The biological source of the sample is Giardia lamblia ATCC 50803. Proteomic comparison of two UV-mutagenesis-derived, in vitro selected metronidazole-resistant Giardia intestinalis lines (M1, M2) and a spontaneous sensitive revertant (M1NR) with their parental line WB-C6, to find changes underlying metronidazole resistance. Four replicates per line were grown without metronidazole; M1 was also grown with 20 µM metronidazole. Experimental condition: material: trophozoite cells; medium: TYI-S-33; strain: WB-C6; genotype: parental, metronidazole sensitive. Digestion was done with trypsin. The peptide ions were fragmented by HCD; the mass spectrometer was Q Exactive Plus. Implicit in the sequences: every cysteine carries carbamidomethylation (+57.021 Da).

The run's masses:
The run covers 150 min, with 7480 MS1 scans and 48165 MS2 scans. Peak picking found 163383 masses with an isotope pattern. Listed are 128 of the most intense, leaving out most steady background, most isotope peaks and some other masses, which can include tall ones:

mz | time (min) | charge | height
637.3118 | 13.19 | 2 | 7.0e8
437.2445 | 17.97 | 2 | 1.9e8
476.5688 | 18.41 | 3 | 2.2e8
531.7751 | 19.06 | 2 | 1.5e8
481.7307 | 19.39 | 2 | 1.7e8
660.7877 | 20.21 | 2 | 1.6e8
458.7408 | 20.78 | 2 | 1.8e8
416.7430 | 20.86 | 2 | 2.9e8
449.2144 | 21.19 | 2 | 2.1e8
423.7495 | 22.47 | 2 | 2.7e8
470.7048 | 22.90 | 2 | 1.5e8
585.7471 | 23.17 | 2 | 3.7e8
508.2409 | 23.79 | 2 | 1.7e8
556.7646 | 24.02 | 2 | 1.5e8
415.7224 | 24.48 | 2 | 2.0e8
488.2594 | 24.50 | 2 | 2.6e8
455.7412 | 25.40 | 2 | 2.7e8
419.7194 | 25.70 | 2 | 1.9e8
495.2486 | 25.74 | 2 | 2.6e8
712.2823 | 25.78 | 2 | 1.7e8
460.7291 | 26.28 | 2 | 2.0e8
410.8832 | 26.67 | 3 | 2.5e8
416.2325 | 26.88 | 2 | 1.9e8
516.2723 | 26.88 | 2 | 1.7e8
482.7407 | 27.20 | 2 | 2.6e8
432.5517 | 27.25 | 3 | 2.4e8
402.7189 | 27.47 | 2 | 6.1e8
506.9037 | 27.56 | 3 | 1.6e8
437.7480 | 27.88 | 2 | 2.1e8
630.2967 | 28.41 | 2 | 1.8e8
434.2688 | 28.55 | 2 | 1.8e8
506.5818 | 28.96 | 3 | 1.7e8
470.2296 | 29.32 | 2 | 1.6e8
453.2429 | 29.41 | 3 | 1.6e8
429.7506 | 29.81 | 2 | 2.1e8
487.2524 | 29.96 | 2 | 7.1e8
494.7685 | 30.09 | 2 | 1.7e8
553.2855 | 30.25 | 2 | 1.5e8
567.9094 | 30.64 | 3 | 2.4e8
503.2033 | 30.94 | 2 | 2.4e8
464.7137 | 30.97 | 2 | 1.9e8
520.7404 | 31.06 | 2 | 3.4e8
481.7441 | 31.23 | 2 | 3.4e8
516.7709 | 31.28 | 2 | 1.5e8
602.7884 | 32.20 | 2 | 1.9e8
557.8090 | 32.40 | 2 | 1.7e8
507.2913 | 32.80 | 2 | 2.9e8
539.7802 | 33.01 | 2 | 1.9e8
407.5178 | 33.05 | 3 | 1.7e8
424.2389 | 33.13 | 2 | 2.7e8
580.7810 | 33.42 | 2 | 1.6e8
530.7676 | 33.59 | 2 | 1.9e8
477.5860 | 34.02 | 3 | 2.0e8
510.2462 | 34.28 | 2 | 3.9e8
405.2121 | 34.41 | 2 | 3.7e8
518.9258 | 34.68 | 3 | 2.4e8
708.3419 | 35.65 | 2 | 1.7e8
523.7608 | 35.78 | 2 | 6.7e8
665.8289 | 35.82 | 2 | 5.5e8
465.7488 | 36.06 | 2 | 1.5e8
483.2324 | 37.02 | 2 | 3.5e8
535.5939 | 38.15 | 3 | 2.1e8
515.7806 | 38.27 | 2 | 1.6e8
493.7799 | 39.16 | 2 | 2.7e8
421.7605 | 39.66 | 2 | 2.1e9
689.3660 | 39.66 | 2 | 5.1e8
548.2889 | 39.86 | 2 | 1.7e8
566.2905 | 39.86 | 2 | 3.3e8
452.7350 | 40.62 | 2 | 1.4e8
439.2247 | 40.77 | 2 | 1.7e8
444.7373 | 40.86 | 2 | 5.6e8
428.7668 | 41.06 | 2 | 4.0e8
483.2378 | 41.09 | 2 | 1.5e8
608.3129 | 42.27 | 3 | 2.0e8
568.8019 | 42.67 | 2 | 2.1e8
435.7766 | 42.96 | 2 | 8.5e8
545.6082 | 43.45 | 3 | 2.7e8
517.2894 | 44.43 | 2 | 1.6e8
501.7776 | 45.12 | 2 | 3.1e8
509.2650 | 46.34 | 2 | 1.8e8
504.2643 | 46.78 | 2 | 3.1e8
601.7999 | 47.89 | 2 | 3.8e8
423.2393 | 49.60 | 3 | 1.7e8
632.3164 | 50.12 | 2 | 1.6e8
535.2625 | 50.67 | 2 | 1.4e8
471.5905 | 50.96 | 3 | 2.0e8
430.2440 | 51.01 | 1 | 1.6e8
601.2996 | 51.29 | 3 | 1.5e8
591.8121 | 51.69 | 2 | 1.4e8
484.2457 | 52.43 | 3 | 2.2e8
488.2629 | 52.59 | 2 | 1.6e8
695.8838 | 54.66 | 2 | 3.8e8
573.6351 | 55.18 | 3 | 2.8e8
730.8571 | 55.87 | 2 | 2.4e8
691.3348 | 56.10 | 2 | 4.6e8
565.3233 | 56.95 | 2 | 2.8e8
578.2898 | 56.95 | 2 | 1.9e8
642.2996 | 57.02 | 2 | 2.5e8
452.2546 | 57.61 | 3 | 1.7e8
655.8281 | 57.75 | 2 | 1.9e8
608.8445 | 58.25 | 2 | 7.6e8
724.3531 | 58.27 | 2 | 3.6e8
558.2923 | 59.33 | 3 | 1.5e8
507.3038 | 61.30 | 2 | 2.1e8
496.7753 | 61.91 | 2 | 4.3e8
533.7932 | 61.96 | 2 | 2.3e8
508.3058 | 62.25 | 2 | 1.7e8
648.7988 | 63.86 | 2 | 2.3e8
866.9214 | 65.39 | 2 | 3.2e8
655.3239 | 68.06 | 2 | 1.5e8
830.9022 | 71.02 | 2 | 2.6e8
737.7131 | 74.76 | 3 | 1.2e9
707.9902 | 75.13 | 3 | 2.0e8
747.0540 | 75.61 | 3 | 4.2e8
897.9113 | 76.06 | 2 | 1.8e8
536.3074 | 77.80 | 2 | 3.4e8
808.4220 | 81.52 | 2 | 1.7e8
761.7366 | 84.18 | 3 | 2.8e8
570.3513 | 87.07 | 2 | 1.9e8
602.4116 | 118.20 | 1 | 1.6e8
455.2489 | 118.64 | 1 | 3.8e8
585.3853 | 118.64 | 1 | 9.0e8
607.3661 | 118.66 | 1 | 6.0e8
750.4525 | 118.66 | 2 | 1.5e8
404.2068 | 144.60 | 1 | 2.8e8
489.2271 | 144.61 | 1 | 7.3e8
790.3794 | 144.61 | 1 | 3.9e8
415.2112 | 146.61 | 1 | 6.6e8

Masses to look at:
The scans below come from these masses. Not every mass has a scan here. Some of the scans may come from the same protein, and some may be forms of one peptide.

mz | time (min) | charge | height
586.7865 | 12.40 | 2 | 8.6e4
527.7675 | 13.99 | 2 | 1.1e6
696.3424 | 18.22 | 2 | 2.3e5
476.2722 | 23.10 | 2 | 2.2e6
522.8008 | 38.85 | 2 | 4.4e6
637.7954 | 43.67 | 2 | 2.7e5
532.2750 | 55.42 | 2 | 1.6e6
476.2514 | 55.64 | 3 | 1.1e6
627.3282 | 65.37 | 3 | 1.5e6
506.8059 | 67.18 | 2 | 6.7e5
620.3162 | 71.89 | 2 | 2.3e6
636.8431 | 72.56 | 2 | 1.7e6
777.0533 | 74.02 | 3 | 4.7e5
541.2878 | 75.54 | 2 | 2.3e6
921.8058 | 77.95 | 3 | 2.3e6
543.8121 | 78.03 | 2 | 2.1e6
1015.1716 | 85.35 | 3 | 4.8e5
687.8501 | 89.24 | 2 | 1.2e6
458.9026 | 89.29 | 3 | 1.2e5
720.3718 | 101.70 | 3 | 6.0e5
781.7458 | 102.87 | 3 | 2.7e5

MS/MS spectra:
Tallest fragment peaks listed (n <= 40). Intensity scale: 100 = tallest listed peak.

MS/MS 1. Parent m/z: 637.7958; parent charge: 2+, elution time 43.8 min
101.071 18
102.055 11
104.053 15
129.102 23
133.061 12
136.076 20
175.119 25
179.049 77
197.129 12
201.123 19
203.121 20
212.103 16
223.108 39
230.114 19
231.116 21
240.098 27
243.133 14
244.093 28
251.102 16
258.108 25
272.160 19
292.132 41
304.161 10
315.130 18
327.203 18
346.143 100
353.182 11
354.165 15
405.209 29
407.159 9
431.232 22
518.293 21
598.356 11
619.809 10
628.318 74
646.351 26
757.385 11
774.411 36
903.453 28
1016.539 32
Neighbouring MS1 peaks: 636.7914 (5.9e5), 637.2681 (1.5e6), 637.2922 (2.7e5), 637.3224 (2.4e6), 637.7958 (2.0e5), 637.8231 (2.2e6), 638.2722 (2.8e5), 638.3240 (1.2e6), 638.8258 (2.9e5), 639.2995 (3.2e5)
First choice: unknown

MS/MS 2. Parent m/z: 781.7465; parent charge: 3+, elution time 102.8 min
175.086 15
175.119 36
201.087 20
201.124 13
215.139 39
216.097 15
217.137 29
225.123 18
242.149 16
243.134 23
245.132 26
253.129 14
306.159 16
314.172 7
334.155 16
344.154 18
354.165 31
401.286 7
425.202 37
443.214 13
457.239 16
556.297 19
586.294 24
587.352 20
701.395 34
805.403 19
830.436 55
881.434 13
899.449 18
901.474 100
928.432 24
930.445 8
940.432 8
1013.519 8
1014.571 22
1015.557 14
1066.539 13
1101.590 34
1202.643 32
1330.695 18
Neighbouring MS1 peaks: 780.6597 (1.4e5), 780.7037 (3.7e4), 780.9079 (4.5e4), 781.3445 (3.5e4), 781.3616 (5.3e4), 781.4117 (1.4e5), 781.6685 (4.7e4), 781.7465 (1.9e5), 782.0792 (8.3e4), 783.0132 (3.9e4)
First choice: ELEALSQQLQTSLAENGELLR with an M+1 precursor - confident
Fragment ions: y1 = 175.119; y3 = 401.286; y5 = 587.352; y6 = 701.395; y7 = 830.436; y8 = 901.474; y10 = 1101.590; y11 = 1202.643; y12 = 1330.695; b2 = 243.134; b4 = 443.214; b5 = 556.297; b8 = 899.449; b2-H2O = 225.123; b3-H2O = 354.165; b4-H2O = 425.202; b8-H2O = 881.434; a2 = 215.139; internal EA = 201.087; internal LS = 201.124; internal SQ = 216.097; internal QL = 242.149; internal LEA = 314.172; internal SQQ = 344.154; internal LSQQ = 457.239

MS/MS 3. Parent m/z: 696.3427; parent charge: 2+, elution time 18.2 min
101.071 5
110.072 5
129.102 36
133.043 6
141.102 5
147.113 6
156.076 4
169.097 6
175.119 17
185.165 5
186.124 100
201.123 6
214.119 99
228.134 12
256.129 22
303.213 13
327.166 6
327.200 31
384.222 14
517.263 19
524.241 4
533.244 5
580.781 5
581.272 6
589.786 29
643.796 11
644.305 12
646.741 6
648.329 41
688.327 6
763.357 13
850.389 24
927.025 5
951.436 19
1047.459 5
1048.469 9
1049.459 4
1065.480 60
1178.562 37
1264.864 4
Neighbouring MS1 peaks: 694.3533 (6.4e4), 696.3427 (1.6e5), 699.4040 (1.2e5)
First choice: none found

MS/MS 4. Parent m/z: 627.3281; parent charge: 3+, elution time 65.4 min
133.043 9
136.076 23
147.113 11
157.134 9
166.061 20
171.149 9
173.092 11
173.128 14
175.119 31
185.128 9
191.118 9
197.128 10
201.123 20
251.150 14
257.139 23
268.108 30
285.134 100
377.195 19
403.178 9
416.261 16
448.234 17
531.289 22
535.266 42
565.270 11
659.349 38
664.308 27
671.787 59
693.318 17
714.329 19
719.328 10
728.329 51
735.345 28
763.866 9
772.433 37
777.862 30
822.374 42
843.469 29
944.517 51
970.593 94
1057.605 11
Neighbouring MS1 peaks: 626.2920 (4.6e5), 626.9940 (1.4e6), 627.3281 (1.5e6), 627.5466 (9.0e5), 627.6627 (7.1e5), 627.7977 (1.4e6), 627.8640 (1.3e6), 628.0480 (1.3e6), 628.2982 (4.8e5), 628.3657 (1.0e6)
First choice: LHEANQEITALQDQLR with an M+1 precursor - confident
Fragment ions: y1 = 175.119; y3 = 416.261; y4 = 531.289; y5 = 659.349; y6 = 772.433; y7 = 843.469; y8 = 944.517; y9 = 1057.605; b2 = 251.150; b5 = 565.270; b7 = 822.374; y4-H2O 2+ = 257.139; b7-NH3 2+ = 403.178

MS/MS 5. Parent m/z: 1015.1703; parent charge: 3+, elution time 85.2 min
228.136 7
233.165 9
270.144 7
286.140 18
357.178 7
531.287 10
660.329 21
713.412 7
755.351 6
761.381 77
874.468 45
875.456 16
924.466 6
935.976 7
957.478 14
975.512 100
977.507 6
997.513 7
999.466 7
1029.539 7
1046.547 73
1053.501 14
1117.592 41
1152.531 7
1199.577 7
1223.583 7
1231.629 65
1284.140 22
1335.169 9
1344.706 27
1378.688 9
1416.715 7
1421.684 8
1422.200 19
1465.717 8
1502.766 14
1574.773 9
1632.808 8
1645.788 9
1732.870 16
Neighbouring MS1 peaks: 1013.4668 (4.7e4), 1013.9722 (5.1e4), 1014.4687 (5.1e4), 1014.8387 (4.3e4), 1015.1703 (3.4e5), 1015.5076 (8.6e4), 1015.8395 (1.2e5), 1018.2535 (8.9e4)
First choice: LSSSTGNADNLLHTESALNAATLTEENLR with an M+1 precursor - fairly confident
Fragment ions: y4 = 531.287; y5 = 660.329; y6 = 761.381; y7 = 874.468; y8 = 975.512; y9 = 1046.547; y10 = 1117.592; y11 = 1231.629; y12 = 1344.706; y14 = 1502.766; y16 = 1732.870; y24 2+ = 1284.140; y27 2+ = 1421.684; y9-NH3 = 1029.539; b3-H2O = 270.144; b4-H2O = 357.178; internal NL = 228.136

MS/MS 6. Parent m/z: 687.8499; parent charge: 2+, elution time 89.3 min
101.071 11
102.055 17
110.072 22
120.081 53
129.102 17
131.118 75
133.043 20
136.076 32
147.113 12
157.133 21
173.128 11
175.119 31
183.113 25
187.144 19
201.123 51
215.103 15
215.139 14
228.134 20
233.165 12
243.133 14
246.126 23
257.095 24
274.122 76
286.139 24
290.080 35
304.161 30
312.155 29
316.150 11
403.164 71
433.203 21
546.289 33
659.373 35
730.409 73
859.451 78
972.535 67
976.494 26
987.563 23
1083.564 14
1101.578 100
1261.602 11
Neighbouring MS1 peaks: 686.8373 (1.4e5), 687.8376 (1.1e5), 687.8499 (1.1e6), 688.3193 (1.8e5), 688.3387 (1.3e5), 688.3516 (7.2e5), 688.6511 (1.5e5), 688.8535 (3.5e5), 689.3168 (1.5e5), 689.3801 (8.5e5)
First choice: LCELEALLEER - confident
Fragment ions: y1 = 175.119; y2 = 304.161; y3 = 433.203; y4 = 546.289; y5 = 659.373; y6 = 730.409; y7 = 859.451; y8 = 972.535; y9 = 1101.578; y10 = 1261.602; b2 = 274.122; b3 = 403.164; y9-H2O = 1083.564; a2 = 246.126; internal EL-CO = 215.139; internal EL = 243.133; internal CE = 290.080; immonium E = 102.055; immonium C(cam) = 133.043

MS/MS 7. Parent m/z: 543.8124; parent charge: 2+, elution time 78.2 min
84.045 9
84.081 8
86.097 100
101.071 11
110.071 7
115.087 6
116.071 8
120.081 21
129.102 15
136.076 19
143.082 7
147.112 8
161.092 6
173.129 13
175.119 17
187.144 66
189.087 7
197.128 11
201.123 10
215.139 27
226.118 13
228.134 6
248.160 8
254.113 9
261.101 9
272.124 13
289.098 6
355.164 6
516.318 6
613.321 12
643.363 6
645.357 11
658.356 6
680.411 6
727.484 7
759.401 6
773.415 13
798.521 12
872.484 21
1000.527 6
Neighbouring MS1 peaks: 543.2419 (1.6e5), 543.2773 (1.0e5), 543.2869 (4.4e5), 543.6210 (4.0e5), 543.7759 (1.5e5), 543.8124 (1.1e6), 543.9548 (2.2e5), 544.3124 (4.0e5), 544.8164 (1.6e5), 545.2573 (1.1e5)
First choice: LTVQELLDR - confident
Fragment ions: y1 = 175.119; y4 = 516.318; y5 = 645.357; y6 = 773.415; y7 = 872.484; b2 = 215.139; b2-H2O = 197.128; a2 = 187.144; internal TV-CO = 173.129; internal TV = 201.123; internal VQ = 228.134; immonium E-H2O = 84.045; immonium L/I = 86.097; immonium Q = 101.071

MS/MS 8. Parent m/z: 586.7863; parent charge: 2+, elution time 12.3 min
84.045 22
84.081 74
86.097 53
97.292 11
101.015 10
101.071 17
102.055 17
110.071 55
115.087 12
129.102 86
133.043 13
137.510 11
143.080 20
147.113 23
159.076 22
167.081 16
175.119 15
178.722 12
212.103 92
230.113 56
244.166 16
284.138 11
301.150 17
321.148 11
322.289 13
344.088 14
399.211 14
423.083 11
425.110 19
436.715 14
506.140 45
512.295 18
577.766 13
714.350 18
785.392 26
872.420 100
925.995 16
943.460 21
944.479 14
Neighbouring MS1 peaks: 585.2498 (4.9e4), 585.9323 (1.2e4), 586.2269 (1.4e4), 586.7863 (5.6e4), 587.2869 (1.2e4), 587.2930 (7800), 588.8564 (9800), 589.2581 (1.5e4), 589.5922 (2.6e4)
First choice: ASAASASDIHSR - confident
Fragment ions: y1 = 175.119; y3 = 399.211; y4 = 512.295; y6 = 714.350; y7 = 785.392; y8 = 872.420; y8 2+ = 436.715; y9 = 943.460; b2 = 159.076; b3 = 230.113; b4 = 301.150; b3-H2O = 212.103; internal AA-CO = 115.087; internal AA = 143.080; immonium L/I = 86.097; immonium H = 110.071

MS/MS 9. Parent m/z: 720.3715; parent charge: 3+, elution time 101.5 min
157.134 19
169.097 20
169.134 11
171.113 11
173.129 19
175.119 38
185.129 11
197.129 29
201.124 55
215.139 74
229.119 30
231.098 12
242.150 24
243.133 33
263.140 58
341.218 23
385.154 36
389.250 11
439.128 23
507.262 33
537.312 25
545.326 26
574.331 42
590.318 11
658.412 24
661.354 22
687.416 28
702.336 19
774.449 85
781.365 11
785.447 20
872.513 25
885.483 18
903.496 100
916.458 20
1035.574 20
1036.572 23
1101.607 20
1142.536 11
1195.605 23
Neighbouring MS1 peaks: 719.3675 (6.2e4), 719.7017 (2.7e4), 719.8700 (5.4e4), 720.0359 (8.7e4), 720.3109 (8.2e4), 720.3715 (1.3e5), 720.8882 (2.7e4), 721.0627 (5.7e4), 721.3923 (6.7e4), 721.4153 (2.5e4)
First choice: LANAEDALTENIESLNATLR with an M+1 precursor - fairly confident
Fragment ions: y1 = 175.119; y3 = 389.250; y5 = 574.331; y6 = 687.416; y7 = 774.449; y8 = 903.496; b2 = 185.129; b11 = 1142.536; y8-H2O = 885.483; a2 = 157.134

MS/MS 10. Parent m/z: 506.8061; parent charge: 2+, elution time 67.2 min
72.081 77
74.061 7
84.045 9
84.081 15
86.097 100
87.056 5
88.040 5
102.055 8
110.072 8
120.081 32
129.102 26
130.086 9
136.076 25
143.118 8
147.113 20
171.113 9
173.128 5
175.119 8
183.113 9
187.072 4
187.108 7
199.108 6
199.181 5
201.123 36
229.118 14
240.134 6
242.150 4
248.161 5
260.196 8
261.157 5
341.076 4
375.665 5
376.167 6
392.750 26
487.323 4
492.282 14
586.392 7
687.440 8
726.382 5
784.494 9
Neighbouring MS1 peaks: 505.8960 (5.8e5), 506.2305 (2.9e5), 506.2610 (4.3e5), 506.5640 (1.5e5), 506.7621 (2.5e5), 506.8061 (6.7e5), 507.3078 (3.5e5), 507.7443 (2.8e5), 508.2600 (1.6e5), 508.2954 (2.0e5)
First choice: LDPTVLLNK - confident
Fragment ions: y1 = 147.113; y2 = 261.157; y4 = 487.323; y5 = 586.392; y6 = 687.440; y7 = 784.494; y7 2+ = 392.750; b2 = 229.118; y1-H2O = 129.102; y1-NH3 = 130.086; a2 = 201.123; internal PT-CO = 171.113; internal PT = 199.108; immonium V = 72.081; immonium T = 74.061; immonium K-NH3 = 84.081; immonium L/I = 86.097; immonium N = 87.056; immonium D = 88.040

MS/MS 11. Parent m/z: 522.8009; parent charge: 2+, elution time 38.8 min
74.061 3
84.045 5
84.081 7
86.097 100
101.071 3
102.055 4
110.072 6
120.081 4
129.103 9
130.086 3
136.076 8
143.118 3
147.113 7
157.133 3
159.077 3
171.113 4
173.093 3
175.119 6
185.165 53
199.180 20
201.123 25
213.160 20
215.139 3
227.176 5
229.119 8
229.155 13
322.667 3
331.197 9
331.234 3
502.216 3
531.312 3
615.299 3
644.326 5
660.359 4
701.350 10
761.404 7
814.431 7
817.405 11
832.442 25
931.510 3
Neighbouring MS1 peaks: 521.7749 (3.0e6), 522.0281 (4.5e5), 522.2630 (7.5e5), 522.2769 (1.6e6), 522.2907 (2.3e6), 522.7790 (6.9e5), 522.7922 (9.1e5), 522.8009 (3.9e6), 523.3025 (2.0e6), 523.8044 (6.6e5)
First choice: LVATEAELAK - confident
Fragment ions: y1 = 147.113; y3 = 331.234; y5 = 531.312; y6 = 660.359; y7 = 761.404; y8 = 832.442; y9 = 931.510; b2 = 213.160; y1-H2O = 129.103; y1-NH3 = 130.086; y2-NH3 = 201.123; y8-H2O = 814.431; a2 = 185.165; internal VA-CO = 143.118; internal VA = 171.113; internal AT = 173.093; immonium T = 74.061; immonium E-H2O = 84.045; immonium K-NH3 = 84.081; immonium L/I = 86.097; immonium E = 102.055

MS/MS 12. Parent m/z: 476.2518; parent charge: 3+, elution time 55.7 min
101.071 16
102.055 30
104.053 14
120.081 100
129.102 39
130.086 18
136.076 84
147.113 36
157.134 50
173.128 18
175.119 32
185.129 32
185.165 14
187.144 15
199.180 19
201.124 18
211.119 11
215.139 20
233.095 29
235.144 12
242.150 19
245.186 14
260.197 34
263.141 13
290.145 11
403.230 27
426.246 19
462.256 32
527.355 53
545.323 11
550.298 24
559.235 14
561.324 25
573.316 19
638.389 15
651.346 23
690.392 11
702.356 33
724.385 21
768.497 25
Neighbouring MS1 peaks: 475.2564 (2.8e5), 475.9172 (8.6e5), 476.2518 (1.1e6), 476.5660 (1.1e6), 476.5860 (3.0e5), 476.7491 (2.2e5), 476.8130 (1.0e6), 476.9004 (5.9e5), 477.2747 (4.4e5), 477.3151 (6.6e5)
First choice: ARPTFEYVSDLK with an M+1 precursor - confident
Fragment ions: y1 = 147.113; y2 = 260.197; y4 = 462.256; y5 = 561.324; y6 = 724.385; b4 = 426.246; b5 = 573.316; b6 = 702.356; y1-H2O = 129.102; y1-NH3 = 130.086; b2-NH3 = 211.119; a5 = 545.323; internal YV-CO = 235.144; internal YV = 263.141; immonium E = 102.055; immonium F = 120.081; immonium Y = 136.076

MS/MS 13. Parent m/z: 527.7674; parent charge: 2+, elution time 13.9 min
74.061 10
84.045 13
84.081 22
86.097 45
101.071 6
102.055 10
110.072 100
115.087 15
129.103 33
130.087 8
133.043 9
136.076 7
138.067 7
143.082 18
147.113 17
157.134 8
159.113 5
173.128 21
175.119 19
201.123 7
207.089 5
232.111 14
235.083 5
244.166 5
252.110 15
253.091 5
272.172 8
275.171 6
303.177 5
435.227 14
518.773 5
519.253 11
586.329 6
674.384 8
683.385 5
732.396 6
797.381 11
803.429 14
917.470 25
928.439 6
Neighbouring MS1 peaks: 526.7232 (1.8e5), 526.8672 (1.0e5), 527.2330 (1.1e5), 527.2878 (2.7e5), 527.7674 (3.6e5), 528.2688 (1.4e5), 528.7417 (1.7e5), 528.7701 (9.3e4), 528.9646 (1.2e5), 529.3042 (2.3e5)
First choice: HNESVIAER - confident
Fragment ions: y1 = 175.119; y6 = 674.384; y7 = 803.429; y8 = 917.470; b2 = 252.110; b2-NH3 = 235.083; parent-NH3 2+ = 519.253; immonium E-H2O = 84.045; immonium L/I = 86.097; immonium E = 102.055; immonium H = 110.072

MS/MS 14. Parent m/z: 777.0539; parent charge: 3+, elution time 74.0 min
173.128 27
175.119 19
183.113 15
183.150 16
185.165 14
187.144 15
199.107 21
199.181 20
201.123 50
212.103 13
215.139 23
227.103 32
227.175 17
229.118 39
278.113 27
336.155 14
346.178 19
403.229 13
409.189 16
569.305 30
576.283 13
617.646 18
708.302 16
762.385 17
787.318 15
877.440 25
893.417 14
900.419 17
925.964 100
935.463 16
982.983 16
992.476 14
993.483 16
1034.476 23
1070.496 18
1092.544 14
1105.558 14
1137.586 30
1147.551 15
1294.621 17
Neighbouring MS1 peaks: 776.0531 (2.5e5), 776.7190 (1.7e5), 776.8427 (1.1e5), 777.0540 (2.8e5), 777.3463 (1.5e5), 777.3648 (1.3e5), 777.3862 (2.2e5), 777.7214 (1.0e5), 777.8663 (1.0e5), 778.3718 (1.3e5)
First choice: LSYNPPSVVDKEVLTEYSCK with an M+1 precursor - fairly confident
Fragment ions: y6 = 787.318; y7 = 900.419; y15 2+ = 877.440; y16 2+ = 925.964; y17 2+ = 982.983; b2 = 201.123; b2-H2O = 183.113; b3-H2O = 346.178; a2 = 173.128

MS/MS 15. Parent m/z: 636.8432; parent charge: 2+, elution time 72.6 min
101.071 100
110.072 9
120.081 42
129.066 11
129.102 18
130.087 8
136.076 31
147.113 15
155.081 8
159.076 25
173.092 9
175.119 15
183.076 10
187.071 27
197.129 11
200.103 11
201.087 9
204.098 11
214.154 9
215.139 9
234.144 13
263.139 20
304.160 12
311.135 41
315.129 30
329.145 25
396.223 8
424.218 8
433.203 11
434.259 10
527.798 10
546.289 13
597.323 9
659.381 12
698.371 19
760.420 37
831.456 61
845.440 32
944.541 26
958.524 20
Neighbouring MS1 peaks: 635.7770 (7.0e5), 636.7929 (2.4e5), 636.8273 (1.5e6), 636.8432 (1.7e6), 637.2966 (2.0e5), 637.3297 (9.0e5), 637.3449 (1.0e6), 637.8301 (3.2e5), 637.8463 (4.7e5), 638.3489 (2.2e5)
First choice: EAQIATLLEER - confident
Fragment ions: y1 = 175.119; y2 = 304.160; y3 = 433.203; y4 = 546.289; y6 = 760.420; y7 = 831.456; y8 = 944.541; b2 = 201.087; b3 = 329.145; y9-H2O 2+ = 527.798; b2-H2O = 183.076; b3-H2O = 311.135; b4-H2O = 424.218; a2 = 173.092; immonium Q = 101.071
Apparently also in the isolation window: DAQLFTYSISK [z=2] - y1 = 147.113; b2 = 187.071; y2 = 234.144; b3 = 315.129; y4 = 434.259; y5 = 597.323; y6 = 698.371; y7 = 845.440; y8 = 958.524

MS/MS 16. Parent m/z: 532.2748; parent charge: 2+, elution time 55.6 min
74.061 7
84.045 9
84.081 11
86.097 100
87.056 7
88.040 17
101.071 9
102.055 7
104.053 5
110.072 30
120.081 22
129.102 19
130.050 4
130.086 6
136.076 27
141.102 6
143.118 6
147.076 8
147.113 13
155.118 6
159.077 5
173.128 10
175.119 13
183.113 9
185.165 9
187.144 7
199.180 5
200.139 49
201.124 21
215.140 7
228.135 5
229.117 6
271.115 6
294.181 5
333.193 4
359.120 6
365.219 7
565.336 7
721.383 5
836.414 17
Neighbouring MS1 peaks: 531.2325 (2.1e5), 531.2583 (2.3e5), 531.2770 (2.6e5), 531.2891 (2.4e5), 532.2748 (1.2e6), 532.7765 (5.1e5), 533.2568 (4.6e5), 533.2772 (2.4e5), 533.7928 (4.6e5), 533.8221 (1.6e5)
First choice: NIDDQIAFK - confident
Fragment ions: y1 = 147.113; y2 = 294.181; y3 = 365.219; y6 = 721.383; y7 = 836.414; b2 = 228.135; y1-H2O = 129.102; y1-NH3 = 130.086; a1 = 87.056; a2 = 200.139; internal ID-CO = 201.124; internal ID = 229.117; internal DDQ = 359.120; immonium Q-NH3 = 84.045; immonium K-NH3 = 84.081; immonium L/I = 86.097; immonium D = 88.040; immonium Q = 101.071; immonium F = 120.081

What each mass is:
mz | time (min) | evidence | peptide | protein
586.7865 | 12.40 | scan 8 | ASAASASDIHSR | Chromosome segregation protein (A8BZG4)
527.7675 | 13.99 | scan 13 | HNESVIAER | Chromosome segregation protein (A8BZG4)
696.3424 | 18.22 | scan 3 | not assigned | -
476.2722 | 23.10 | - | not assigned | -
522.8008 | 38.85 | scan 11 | LVATEAELAK | Chromosome segregation protein (A8BZG4)
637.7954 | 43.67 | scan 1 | not assigned | -
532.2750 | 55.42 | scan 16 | NIDDQIAFK | Chromosome segregation protein (A8BZG4)
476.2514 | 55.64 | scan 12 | ARPTFEYVSDLK with an M+1 precursor | Chromosome segregation protein (A8BZG4)
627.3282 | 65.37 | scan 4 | LHEANQEITALQDQLR with an M+1 precursor | Chromosome segregation protein (A8BZG4)
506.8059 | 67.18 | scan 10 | LDPTVLLNK | Chromosome segregation protein (A8BZG4)
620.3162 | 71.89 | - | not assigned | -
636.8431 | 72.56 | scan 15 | EAQIATLLEER | Chromosome segregation protein (A8BZG4)
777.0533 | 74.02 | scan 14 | LSYNPPSVVDKEVLTEYSCK with an M+1 precursor | Chromosome segregation protein (A8BZG4)
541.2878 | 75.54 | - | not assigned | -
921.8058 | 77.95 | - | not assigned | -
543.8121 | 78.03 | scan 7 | LTVQELLDR | Chromosome segregation protein (A8BZG4)
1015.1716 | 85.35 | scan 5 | LSSSTGNADNLLHTESALNAATLTEENLR with an M+1 precursor | Chromosome segregation protein (A8BZG4)
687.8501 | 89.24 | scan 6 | LCELEALLEER | Chromosome segregation protein (A8BZG4)
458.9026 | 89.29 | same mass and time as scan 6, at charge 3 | LCELEALLEER | Chromosome segregation protein (A8BZG4)
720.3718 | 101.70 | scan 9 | LANAEDALTENIESLNATLR with an M+1 precursor | Chromosome segregation protein (A8BZG4)
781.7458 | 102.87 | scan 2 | ELEALSQQLQTSLAENGELLR with an M+1 precursor | Chromosome segregation protein (A8BZG4)

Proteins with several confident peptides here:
- Scans 2, 4, 5, 6, 7, 8, 9, 10, 11, 12, 13, 14, 15 and 16: 14 peptides of Chromosome segregation protein (GL50803_0014345, A8BZG4). These scans cover residues 215-235, 299-307, 516-535, 587-597, 659-667, 729-750, 776-795, 831-859, 934-945, 1064-1074, 1134-1149, 1328-1336 and 1367-1375 of its 1448 residues.